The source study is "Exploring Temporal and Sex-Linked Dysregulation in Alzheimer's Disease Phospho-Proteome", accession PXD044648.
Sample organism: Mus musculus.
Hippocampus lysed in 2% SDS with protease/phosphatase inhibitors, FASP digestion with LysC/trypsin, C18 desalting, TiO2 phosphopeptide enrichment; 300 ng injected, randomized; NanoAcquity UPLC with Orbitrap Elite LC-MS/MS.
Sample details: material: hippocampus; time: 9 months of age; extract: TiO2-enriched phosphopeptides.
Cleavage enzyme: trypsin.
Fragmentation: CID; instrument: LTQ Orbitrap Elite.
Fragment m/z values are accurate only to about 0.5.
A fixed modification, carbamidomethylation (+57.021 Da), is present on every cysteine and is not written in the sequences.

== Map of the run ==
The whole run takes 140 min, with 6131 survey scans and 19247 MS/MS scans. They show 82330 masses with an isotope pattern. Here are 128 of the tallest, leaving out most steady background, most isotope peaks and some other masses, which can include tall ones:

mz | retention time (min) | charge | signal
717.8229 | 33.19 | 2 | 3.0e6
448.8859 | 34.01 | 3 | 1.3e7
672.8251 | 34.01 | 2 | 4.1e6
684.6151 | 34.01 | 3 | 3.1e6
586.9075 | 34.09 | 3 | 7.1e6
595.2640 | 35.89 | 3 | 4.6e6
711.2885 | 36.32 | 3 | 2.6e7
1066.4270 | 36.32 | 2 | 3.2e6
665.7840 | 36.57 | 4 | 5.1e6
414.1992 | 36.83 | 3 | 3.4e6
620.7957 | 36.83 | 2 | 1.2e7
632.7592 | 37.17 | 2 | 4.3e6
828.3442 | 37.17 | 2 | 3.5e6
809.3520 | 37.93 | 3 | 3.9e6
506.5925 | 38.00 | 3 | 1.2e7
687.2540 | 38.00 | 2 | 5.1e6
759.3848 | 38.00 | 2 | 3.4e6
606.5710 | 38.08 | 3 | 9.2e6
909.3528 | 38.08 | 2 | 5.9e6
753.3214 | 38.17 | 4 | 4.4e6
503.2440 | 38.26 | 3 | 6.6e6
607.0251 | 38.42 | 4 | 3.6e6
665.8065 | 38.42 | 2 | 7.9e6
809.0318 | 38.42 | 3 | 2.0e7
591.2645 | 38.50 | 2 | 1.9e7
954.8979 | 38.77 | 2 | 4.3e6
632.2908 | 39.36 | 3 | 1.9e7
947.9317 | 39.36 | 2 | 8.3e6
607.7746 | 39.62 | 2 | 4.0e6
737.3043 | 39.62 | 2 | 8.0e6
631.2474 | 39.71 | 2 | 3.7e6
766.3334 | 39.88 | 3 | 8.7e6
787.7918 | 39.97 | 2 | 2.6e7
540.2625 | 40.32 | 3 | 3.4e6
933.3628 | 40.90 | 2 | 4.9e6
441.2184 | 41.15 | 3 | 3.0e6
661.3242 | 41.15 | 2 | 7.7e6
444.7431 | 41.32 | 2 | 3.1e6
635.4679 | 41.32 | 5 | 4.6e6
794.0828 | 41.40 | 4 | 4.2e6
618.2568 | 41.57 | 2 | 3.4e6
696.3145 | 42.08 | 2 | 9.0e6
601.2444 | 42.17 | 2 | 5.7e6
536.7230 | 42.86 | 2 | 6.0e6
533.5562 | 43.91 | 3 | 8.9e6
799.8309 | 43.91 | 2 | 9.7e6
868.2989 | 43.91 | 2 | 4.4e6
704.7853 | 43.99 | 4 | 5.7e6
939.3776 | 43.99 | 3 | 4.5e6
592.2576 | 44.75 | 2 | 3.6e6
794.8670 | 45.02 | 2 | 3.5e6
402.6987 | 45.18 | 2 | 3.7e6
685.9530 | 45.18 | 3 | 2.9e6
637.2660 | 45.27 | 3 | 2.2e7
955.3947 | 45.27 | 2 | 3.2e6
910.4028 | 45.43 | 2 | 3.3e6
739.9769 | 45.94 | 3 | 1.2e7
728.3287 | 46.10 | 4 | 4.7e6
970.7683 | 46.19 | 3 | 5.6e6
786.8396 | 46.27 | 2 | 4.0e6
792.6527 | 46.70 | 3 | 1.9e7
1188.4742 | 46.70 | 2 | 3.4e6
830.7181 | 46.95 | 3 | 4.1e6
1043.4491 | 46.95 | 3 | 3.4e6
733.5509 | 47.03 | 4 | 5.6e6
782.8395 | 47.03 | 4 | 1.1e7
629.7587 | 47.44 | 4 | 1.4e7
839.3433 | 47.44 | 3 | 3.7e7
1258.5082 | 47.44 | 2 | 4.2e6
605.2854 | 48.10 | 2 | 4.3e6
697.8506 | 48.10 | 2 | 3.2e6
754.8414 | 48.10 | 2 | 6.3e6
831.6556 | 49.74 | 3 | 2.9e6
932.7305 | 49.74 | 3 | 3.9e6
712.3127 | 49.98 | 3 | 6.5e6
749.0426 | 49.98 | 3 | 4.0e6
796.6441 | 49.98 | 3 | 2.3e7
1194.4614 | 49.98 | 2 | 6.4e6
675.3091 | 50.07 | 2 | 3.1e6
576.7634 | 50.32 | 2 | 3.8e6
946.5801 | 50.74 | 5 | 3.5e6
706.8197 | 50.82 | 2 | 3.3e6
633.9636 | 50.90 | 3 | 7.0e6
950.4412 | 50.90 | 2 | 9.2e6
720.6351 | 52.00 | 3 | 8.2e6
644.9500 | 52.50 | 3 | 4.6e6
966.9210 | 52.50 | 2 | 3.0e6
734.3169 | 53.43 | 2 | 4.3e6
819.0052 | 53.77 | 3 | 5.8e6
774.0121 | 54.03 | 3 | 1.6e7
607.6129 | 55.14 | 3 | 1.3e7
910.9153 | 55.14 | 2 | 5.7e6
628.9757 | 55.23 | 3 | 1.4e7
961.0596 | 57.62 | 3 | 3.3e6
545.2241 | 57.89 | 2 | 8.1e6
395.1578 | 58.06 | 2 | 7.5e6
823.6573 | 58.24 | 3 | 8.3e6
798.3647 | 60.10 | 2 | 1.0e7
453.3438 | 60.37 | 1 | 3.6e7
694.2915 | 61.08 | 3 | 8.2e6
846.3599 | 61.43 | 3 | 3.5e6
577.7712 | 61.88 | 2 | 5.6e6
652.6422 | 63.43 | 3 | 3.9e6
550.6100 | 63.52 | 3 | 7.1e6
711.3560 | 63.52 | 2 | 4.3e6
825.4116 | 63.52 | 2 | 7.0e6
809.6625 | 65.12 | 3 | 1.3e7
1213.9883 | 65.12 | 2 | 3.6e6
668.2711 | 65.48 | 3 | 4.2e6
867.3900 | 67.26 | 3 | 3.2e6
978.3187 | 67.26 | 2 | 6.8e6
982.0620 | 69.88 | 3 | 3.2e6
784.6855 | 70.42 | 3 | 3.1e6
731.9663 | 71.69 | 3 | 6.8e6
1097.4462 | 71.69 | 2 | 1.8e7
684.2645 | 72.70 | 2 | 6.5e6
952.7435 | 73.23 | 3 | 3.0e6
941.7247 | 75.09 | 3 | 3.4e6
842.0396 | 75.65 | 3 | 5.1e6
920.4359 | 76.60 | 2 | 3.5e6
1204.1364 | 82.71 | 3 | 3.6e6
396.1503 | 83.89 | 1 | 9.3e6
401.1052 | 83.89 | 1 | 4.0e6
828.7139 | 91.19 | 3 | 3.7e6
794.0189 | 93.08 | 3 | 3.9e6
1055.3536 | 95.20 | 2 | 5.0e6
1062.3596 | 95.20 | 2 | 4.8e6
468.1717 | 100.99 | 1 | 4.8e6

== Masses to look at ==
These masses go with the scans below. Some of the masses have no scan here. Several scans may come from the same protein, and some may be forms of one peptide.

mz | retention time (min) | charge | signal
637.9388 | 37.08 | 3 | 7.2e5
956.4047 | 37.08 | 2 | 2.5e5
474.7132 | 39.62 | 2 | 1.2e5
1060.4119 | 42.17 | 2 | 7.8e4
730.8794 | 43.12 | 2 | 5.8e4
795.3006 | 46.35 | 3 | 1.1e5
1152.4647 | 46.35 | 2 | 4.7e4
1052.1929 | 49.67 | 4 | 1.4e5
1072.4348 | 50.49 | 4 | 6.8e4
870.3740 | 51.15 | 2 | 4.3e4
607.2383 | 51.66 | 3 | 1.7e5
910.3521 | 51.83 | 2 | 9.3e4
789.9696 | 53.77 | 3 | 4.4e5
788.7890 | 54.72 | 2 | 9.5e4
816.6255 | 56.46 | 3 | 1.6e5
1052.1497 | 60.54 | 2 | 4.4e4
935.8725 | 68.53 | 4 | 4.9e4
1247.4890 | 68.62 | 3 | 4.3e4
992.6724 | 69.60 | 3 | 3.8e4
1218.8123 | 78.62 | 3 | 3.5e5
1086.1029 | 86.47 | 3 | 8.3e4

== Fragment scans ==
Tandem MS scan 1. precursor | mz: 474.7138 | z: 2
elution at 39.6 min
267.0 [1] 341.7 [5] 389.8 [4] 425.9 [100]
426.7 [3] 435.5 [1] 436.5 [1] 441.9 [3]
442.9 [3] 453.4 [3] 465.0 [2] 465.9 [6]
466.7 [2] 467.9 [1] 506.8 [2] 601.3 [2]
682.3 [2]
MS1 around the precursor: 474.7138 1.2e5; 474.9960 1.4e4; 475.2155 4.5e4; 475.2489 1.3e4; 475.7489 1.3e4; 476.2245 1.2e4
Peaks accounted for: none made
Match: unknown

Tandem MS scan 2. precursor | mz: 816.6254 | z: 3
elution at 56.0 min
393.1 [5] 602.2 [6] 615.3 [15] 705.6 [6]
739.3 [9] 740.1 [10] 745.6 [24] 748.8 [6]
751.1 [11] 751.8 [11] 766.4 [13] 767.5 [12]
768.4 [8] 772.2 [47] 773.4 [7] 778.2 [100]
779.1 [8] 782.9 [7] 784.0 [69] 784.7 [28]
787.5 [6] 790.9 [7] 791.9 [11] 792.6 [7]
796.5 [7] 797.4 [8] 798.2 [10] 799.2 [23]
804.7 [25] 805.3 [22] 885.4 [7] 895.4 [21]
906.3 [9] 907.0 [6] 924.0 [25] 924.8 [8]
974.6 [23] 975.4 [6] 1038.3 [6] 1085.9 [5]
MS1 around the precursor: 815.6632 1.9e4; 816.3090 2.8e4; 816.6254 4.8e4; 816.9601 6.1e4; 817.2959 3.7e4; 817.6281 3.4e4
Peaks accounted for: y3 +DMK (393.1), y10(2+) (615.3), y14(2+) (895.4), y15(2+) +G (924.0), y16(2+) +T (974.6), b5 (602.2), b18(2+) (1085.9), b7-NH3 (739.3), b13-H3PO4(2+) (751.1), b13-H2O(2+) (790.9), p-H3PO4(3+) (784.0)
Match: EENQTGPT(+79.97)TT(+79.97)PS(+79.97)DTQDLDMK
Match confidence: 20%
Other possibilities: EENQTGPTT(+79.97)T(+79.97)PS(+79.97)DTQDLDMK 15%; EENQTGPT(+79.97)TT(+79.97)PSDT(+79.97)QDLDMK 15%; EENQTGPTT(+79.97)T(+79.97)PSDT(+79.97)QDLDMK 10%; anything else 40%
The fragments leave the site open.
Protein: Paralemmin-1 (Palm, Q9Z0P4), if the peptide is right

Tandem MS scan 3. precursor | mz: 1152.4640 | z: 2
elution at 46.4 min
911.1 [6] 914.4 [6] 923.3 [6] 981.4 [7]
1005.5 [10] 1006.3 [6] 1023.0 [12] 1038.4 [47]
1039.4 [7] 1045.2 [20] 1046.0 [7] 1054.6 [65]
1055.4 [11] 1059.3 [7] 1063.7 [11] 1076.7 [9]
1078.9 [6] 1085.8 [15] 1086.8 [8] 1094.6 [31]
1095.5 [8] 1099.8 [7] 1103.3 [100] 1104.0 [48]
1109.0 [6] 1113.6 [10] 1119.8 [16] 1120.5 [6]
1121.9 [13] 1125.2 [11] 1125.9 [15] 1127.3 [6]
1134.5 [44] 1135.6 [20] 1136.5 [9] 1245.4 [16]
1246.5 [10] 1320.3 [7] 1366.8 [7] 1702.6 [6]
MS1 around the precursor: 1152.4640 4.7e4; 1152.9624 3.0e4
Peaks accounted for: y8 (981.4), y10 +PS(+79.97) (1245.4), y15 (1702.6), b10 (1059.3), p-H3PO4(2+) (1103.3), y10+i (1246.5)
Match: EENQTGPTTTPS(+79.97)DTQDLDM(+15.99)K
Match confidence: 50%
Other possibilities: EENQTGPTTTPSDT(+79.97)QDLDM(+15.99)K 15%; EENQTGPTTT(+79.97)PSDTQDLDM(+15.99)K 15%; EENQTGPTT(+79.97)TPSDTQDLDM(+15.99)K 5%; anything else 15%
The fragments leave the site open.
Protein: Paralemmin-1 (Palm, Q9Z0P4)

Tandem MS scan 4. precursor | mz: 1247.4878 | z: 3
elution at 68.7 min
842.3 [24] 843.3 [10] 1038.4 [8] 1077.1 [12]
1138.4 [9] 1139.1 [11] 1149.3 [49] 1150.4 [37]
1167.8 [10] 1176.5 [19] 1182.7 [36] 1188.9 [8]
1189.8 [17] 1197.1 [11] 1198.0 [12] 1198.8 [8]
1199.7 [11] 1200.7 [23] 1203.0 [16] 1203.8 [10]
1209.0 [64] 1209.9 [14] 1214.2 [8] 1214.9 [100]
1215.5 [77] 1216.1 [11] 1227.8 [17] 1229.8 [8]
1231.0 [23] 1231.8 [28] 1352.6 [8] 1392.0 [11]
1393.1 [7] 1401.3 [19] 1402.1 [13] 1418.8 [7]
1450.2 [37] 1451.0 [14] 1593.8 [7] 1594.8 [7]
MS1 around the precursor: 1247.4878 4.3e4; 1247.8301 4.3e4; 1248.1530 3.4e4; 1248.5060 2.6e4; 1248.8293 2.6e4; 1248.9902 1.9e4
Peaks accounted for: y10 (1197.1), y24(2+) (1401.3), y25(2+) +P (1450.2), y28(2+) +ATD (1593.8), b8 (842.3), b11 +PEA (1139.1), b21(2+) (1138.4), y24-H3PO4(2+) (1352.6), p-H3PO4(3+) (1214.9), b8+i (843.3)
Match: SSHQDATDPEALWGVHQTEADS(+79.97)TS(+79.97)EGPEDEAQR
Match confidence: 35%
Other possibilities: SSHQDATDPEALWGVHQT(+79.97)EADSTS(+79.97)EGPEDEAQR 15%; SSHQDATDPEALWGVHQTEADST(+79.97)S(+79.97)EGPEDEAQR 15%; SSHQDATDPEALWGVHQTEADS(+79.97)T(+79.97)SEGPEDEAQR 10%; anything else 25%
The fragments leave the site open.
Protein: Inverted formin-2 (Inf2, Q0GNC1), if the peptide is right

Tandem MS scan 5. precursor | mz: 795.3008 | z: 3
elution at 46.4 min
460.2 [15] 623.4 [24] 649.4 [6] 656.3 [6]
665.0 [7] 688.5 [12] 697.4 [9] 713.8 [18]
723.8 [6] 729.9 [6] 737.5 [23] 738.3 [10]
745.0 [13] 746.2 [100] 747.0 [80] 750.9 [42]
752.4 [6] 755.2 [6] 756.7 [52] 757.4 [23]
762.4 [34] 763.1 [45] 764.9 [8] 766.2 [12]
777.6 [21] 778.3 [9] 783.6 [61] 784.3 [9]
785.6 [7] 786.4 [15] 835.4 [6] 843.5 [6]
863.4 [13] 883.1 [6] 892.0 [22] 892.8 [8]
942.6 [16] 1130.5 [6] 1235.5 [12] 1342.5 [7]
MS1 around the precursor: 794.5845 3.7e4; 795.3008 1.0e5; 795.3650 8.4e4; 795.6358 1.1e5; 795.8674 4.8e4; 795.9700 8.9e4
Peaks accounted for: y10(2+) (623.4), y11(2+) +T(+79.97) (713.8), y14(2+) +PTT (863.4), y15(2+) +G (892.0), y16(2+) +T (942.6), y9-H2O (1130.5), y11-H3PO4(2+) (665.0), y12-H2O(2+) (755.2), y13-H3PO4(2+) (766.2), b13-H2O(2+) (750.9), p-H3PO4(3+) (763.1)
Match: EENQTGPTTT(+79.97)PS(+79.97)DTQDLDM(+15.99)K
Match confidence: 50%
Other possibilities: EENQTGPTTT(+79.97)PSDT(+79.97)QDLDM(+15.99)K 30%; anything else 20%
The fragments leave the site open.
Protein: Paralemmin-1 (Palm, Q9Z0P4), if the peptide is right

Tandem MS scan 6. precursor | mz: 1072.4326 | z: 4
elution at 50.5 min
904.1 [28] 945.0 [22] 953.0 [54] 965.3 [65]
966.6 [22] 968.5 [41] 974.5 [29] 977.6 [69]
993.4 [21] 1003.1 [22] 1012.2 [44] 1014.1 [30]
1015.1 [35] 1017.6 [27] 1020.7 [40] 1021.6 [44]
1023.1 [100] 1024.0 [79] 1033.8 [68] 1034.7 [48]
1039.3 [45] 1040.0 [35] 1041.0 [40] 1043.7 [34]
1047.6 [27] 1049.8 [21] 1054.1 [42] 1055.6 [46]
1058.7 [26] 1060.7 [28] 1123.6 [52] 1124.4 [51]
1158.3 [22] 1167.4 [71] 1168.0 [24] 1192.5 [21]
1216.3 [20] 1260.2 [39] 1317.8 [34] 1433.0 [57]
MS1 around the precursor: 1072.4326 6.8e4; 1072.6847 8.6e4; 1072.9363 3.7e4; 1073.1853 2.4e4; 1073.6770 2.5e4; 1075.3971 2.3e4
Peaks accounted for: y8 (1055.6), y19(2+) (1123.6), y20(2+) +S (1167.4), y22(2+) +GE (1260.2), y23(2+) +D (1317.8), b9 (993.4), b18(2+) (977.6), b20-H2O(2+) (1060.7), y25(2+) or y26-H3PO4(2+) (1433.0), p-H3PO4(4+) (1047.6)
Match: HQPGQESTQQSDVTEDGESPEDPS(+79.97)GTEGQLS(+79.97)EEEKPEK picked at isotope +1
Match confidence: 25%
Other possibilities: HQPGQESTQQSDVTEDGESPEDPSGT(+79.97)EGQLS(+79.97)EEEKPEK picked at isotope +1 10%; HQPGQESTQQSDVTEDGESPEDPS(+79.97)GT(+79.97)EGQLSEEEKPEK picked at isotope +1 10%; HQPGQESTQQSDVTEDGES(+79.97)PEDPSGTEGQLS(+79.97)EEEKPEK picked at isotope +1 5%; anything else 50%
The fragments leave the site open.
Protein: Seipin (Bscl2, Q9Z2E9), if the peptide is right

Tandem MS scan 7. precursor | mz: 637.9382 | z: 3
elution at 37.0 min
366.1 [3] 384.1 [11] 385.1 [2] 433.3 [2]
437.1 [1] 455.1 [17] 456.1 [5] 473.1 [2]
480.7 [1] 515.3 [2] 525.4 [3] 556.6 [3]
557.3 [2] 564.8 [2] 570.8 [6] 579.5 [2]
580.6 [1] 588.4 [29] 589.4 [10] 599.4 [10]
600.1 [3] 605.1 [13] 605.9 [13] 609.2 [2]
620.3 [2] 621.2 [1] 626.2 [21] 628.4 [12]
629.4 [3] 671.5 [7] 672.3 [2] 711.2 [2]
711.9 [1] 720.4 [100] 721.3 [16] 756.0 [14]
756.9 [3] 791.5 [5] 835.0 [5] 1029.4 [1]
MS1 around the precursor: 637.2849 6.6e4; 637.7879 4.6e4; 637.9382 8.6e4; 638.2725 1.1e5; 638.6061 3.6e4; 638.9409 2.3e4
Peaks accounted for: y8(2+) (433.3), y11(2+) +PGR (588.4), y13(2+) +PS(+79.97) (720.4), y14(2+) +A (756.0), y15(2+) +A (791.5), b5 (473.1), b5-H2O or y5-H3PO4 (455.1)
Match: ENSAAPS(+79.97)PGRPQSAS(+79.97)PAK
Match confidence: 90%
Protein: Paralemmin-1 (Palm, Q9Z0P4)

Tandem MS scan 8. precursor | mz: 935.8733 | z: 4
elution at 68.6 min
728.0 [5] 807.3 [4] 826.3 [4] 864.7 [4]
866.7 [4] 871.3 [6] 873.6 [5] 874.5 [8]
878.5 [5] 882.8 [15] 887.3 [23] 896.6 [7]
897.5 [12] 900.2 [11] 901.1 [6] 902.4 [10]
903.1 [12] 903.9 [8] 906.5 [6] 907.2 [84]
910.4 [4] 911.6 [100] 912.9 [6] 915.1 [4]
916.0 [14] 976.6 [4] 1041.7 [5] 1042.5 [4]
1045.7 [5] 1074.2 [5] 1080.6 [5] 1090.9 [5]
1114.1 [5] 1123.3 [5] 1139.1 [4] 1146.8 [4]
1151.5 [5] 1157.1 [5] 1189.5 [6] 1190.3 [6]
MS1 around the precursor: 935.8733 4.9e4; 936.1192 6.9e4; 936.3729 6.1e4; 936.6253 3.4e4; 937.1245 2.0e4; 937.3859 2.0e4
Peaks accounted for: b7 (807.3), b16(2+) (906.5), y7-H2O (826.3), b16-H2O(2+) (897.5), p-H3PO4(4+) (911.6)
Match: S(+79.97)SHQDATDPEALWGVHQTEADSTS(+79.97)EGPEDEAQR
Match confidence: 10%
Other possibilities: S(+79.97)SHQDATDPEALWGVHQTEADS(+79.97)TSEGPEDEAQR 10%; SSHQDATDPEALWGVHQTEADS(+79.97)TS(+79.97)EGPEDEAQR 10%; SS(+79.97)HQDATDPEALWGVHQTEADSTS(+79.97)EGPEDEAQR 10%; anything else 60%
The fragments leave the site open.
Protein: Inverted formin-2 (Inf2, Q0GNC1), if the peptide is right

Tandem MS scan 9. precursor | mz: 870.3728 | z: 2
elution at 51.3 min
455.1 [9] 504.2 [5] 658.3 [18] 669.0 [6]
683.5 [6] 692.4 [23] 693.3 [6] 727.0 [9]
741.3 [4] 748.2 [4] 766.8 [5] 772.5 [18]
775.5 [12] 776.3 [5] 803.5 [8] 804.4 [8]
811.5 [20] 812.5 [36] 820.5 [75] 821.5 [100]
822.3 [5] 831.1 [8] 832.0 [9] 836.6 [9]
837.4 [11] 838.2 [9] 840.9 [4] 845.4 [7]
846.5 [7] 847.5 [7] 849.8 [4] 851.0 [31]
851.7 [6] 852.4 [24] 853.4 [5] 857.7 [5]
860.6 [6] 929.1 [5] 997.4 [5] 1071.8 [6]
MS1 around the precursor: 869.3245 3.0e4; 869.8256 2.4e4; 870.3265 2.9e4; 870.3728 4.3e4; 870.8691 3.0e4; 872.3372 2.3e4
Peaks accounted for: none made
Match: no reliable match

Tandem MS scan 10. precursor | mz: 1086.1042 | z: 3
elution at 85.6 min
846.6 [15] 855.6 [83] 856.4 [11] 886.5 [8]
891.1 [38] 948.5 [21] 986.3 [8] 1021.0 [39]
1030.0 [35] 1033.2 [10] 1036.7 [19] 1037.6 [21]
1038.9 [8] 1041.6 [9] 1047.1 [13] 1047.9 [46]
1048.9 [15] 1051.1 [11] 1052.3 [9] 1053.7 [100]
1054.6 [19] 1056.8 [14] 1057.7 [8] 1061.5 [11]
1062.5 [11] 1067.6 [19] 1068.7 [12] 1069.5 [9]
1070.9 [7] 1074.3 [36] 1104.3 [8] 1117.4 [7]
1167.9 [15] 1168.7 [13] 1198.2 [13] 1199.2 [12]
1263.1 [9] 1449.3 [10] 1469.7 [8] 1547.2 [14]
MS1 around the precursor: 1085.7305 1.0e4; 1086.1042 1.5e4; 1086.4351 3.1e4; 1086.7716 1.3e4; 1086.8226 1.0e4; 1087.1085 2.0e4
Peaks accounted for: y17(2+) (855.6), y18(2+) +A (891.1), y19(2+) +D (948.5), y20(2+) +Y (1030.0), y22(2+) +EF (1167.9), b8 (1051.1), b9 +F (1198.2), b12 +YDA (1547.2), y20-H2O(2+) (1021.0), b8-H2O (1033.2), b10-H3PO4 (1263.1), b12-H3PO4 (1449.3), b18-H3PO4(2+) (1070.9), b26-H2O(2+) (1469.7), p-H3PO4(3+) (1053.7), b8+i (1052.3), b9+i (1199.2)
Match: (+42.01)-AS(+79.97)ES(+79.97)DTEEFYDAPEDVHLGTGYPVGSPGK
Match confidence: 50%
Other possibilities: (+42.01)-ASES(+79.97)DT(+79.97)EEFYDAPEDVHLGTGYPVGSPGK 20%; (+42.01)-AS(+79.97)ESDT(+79.97)EEFYDAPEDVHLGTGYPVGSPGK 20%
The fragments leave the site open.
Protein: WD repeat-containing protein 44 (Wdr44, Q6NVE8)

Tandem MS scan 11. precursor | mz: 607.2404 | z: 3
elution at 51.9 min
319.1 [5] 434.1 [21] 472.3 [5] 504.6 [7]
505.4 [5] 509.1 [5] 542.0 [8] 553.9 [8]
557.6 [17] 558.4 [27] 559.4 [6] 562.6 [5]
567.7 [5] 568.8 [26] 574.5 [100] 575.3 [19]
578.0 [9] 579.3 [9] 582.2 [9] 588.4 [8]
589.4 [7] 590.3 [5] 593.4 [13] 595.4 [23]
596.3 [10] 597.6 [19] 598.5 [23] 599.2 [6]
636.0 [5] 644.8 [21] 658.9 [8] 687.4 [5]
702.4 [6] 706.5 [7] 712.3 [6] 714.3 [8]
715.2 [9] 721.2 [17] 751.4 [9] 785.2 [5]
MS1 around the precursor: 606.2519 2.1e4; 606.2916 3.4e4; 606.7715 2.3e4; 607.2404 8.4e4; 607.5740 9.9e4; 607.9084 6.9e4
Peaks accounted for: y3 +GSR (319.1), y4 +D (434.1), y6 +S(+79.97)I (714.3), y7 +A (785.2), b13(2+) (751.4), y7-H3PO4 (687.4), b10-H3PO4(2+) (504.6), b11-H3PO4(2+) (588.4), b12-H3PO4(2+) (644.8), b13-H3PO4(2+) (702.4), b10(2+) or y10-H2O(2+) (553.9), p-H3PO4(3+) (574.5)
Match: S(+79.97)RTASLTS(+79.97)AAS(+79.97)IDGSR
Match confidence: 20%
Other possibilities: S(+79.97)RTASLT(+79.97)SAAS(+79.97)IDGSR 10%; S(+79.97)RTAS(+79.97)LTSAAS(+79.97)IDGSR 10%; SRT(+79.97)ASLTS(+79.97)AAS(+79.97)IDGSR 10%; anything else 50%
The fragments leave the site open.
Protein: Protein NDRG2 (Ndrg2, Q9QYG0), if the peptide is right

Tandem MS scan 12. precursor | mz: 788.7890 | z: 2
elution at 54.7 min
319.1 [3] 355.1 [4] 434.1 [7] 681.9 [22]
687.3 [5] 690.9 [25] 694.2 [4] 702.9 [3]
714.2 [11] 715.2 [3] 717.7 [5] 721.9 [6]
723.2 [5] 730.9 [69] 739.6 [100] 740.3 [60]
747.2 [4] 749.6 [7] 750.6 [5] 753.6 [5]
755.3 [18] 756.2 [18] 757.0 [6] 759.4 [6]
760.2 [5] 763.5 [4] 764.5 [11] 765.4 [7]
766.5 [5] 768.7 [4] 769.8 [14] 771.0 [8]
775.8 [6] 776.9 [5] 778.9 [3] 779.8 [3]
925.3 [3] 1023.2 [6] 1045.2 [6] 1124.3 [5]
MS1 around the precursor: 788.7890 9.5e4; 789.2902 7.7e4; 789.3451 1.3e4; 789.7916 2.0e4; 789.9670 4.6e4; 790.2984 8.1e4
Peaks accounted for: y3 +GSR (319.1), y4 +D (434.1), y6 +S(+79.97)I (714.2), y9 +S(+79.97)AA (1023.2), y10 +T (1124.3), y7-H3PO4 (687.3), y9-H3PO4 (925.3), b4-H3PO4 (355.1), b7-H3PO4 (694.2), b10-H3PO4 (1045.2), p-H3PO4(2+) (739.6), p-H2O(2+) (779.8), y6+i (715.2)
Match: TAS(+79.97)LTS(+79.97)AAS(+79.97)IDGSR
Match confidence: 55%
Other possibilities: T(+79.97)ASLTS(+79.97)AAS(+79.97)IDGSR 25%; anything else 20%
The fragments leave the site open.
Protein: Protein NDRG2 (Ndrg2, Q9QYG0), if the peptide is right

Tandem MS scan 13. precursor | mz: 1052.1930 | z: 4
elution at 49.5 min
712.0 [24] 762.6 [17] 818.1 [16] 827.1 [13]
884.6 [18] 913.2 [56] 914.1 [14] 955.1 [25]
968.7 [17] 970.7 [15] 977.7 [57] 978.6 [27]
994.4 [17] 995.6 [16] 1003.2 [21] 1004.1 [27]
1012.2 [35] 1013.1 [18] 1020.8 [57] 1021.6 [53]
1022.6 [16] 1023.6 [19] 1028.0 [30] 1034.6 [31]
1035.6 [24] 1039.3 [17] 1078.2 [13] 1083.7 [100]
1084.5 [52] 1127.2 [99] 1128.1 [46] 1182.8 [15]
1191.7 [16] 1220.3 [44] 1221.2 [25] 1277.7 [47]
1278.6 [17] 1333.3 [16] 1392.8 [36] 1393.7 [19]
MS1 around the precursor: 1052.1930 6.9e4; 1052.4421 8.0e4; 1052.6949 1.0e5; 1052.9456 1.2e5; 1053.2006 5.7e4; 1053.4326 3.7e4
Peaks accounted for: y17(2+) (970.7), y19(2+) +PE (1083.7), y20(2+) +S (1127.2), y22(2+) +GE (1220.3), y23(2+) +D (1277.7), y25(2+) +TE (1392.8), b13(2+) (712.0), b14(2+) +T (762.6), b15(2+) +E (827.1), b16(2+) +D (884.6), b18(2+) +GE (977.7), b19(2+) +S (1020.8), y19-H3PO4(2+) (1034.6), y20-H3PO4(2+) (1078.2), b17(2+) or y16(2+) (913.2), y21(2+) or b22(2+) (1191.7), p-H3PO4(4+) (1028.0)
Match: HQPGQESTQQSDVTEDGESPEDPSGTEGQLS(+79.97)EEEKPEK
Match confidence: 45%
Other possibilities: HQPGQESTQQSDVTEDGESPEDPS(+79.97)GTEGQLSEEEKPEK 30%; HQPGQESTQQSDVTEDGESPEDPSGT(+79.97)EGQLSEEEKPEK 15%
The fragments leave the site open.
Protein: Seipin (Bscl2, Q9Z2E9)

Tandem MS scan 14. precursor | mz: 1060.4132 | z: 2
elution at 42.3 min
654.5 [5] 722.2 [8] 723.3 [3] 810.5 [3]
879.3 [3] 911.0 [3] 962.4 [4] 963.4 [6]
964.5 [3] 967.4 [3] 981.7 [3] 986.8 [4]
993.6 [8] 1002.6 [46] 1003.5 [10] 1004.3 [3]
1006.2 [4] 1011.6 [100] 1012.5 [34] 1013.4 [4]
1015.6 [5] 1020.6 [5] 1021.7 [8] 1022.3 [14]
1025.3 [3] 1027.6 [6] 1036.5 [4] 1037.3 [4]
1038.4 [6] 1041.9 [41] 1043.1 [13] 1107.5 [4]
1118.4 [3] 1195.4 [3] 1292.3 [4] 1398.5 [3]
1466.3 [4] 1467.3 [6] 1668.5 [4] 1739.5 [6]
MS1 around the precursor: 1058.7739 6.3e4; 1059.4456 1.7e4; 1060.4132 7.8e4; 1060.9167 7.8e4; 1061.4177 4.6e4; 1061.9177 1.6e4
Peaks accounted for: y6 (722.2), y10 (1118.4), y12 +SS (1292.3), y14 +SS (1466.3), y16 +SD (1668.5), y17 +A (1739.5), b7 (654.5), b11 (1002.6), b15 (1398.5), y9-H3PO4 (963.4), y11-H3PO4 (1107.5), b9-H2O (810.5), p-H3PO4(2+) (1011.6), y9-H3PO4+i (964.5), b11+i (1003.5)
Match: APLVASDSSSSGGS(+79.97)DSEDDEK
Match confidence: 55%
Other possibilities: APLVASDSSSS(+79.97)GGSDSEDDEK 20%; APLVASDSSS(+79.97)SGGSDSEDDEK 15%; anything else 10%
The fragments leave the site open.
Protein: Serine/threonine-protein phosphatase 6 regulatory subunit 2 (Ppp6r2, Q8R3Q2)

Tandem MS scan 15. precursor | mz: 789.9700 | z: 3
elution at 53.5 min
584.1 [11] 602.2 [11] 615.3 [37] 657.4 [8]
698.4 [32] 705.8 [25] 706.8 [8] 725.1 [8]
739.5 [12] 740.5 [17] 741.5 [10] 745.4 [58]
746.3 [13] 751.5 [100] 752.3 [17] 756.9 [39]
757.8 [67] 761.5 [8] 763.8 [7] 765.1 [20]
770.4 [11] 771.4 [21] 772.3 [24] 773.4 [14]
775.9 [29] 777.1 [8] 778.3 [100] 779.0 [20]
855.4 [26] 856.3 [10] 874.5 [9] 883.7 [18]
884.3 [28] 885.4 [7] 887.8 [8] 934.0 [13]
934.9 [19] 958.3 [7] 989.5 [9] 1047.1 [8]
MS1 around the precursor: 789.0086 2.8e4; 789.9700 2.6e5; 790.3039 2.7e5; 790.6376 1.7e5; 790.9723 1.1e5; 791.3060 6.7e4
Peaks accounted for: y10(2+) (615.3), y11(2+) +T(+79.97) (705.8), y14(2+) +PTT (855.4), y15(2+) +G (883.7), b5 (602.2), b9 (958.3), b15(2+) (874.5), b14-H3PO4(2+) (761.5), p-H3PO4(3+) (757.8)
Match: EENQTGPTTT(+79.97)PS(+79.97)DTQDLDMK
Match confidence: 50%
Other possibilities: EENQTGPTTT(+79.97)PSDT(+79.97)QDLDMK 30%; anything else 20%
The fragments leave the site open.
Protein: Paralemmin-1 (Palm, Q9Z0P4), if the peptide is right

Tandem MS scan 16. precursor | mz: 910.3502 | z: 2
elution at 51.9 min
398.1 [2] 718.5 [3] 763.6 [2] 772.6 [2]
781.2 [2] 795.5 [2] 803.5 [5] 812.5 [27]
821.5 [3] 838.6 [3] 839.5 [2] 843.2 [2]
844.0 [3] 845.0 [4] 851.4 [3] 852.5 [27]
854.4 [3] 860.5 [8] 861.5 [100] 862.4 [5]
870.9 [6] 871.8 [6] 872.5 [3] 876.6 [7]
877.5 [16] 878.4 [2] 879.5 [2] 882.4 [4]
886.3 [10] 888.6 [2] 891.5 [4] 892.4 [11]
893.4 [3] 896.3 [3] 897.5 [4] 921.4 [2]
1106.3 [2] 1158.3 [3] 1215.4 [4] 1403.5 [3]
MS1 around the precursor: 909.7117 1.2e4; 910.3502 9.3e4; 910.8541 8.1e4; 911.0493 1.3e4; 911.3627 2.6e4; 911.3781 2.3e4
Peaks accounted for: none made
Match: no reliable match

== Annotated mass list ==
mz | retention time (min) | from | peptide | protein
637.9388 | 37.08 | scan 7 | ENSAAPS(+79.97)PGRPQSAS(+79.97)PAK | Palm
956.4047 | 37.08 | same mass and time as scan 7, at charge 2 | ENSAAPS(+79.97)PGRPQSAS(+79.97)PAK | Palm
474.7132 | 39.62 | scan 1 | unassigned | -
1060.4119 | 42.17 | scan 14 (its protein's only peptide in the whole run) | APLVASDSSSSGGS(+79.97)DSEDDEK (site uncertain) | Ppp6r2 (rests on one peptide)
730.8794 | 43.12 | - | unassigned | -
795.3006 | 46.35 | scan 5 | EENQTGPTTT(+79.97)PS(+79.97)DTQDLDM(+15.99)K (only a guess) | Palm, if the peptide is right
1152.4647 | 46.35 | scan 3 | EENQTGPTTTPS(+79.97)DTQDLDM(+15.99)K (site uncertain) | Palm
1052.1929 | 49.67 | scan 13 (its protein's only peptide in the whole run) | HQPGQESTQQSDVTEDGESPEDPSGTEGQLS(+79.97)EEEKPEK (site uncertain) | Bscl2 (rests on one peptide)
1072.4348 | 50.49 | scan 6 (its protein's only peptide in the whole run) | HQPGQESTQQSDVTEDGESPEDPS(+79.97)GTEGQLS(+79.97)EEEKPEK picked at isotope +1 (only a guess) | Bscl2, if the peptide is right (rests on one peptide)
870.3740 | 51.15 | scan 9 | unassigned | -
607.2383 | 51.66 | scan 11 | S(+79.97)RTASLTS(+79.97)AAS(+79.97)IDGSR (only a guess) | Ndrg2, if the peptide is right
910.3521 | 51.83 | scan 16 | unassigned | -
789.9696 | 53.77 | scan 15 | EENQTGPTTT(+79.97)PS(+79.97)DTQDLDMK (only a guess) | Palm, if the peptide is right
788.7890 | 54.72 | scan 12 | TAS(+79.97)LTS(+79.97)AAS(+79.97)IDGSR (uncertain) | Ndrg2, if the peptide is right
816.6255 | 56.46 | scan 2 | EENQTGPT(+79.97)TT(+79.97)PS(+79.97)DTQDLDMK (only a guess) | Palm, if the peptide is right
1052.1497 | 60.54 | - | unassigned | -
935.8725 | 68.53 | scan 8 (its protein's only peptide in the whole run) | S(+79.97)SHQDATDPEALWGVHQTEADSTS(+79.97)EGPEDEAQR (only a guess) | Inf2, if the peptide is right (rests on one peptide)
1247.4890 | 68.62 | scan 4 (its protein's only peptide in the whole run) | SSHQDATDPEALWGVHQTEADS(+79.97)TS(+79.97)EGPEDEAQR (only a guess) | Inf2, if the peptide is right (rests on one peptide)
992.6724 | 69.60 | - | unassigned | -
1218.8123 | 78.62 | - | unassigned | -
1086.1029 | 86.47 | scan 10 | (+42.01)-AS(+79.97)ES(+79.97)DTEEFYDAPEDVHLGTGYPVGSPGK (site uncertain) | Wdr44

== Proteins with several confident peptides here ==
- Scans 3 and 7: 2 peptides of Paralemmin-1 (Palm, Q9Z0P4). These scans cover residues 110-127 and 354-373 of its 383 residues. Scans 2, 5 and 15 may belong here too.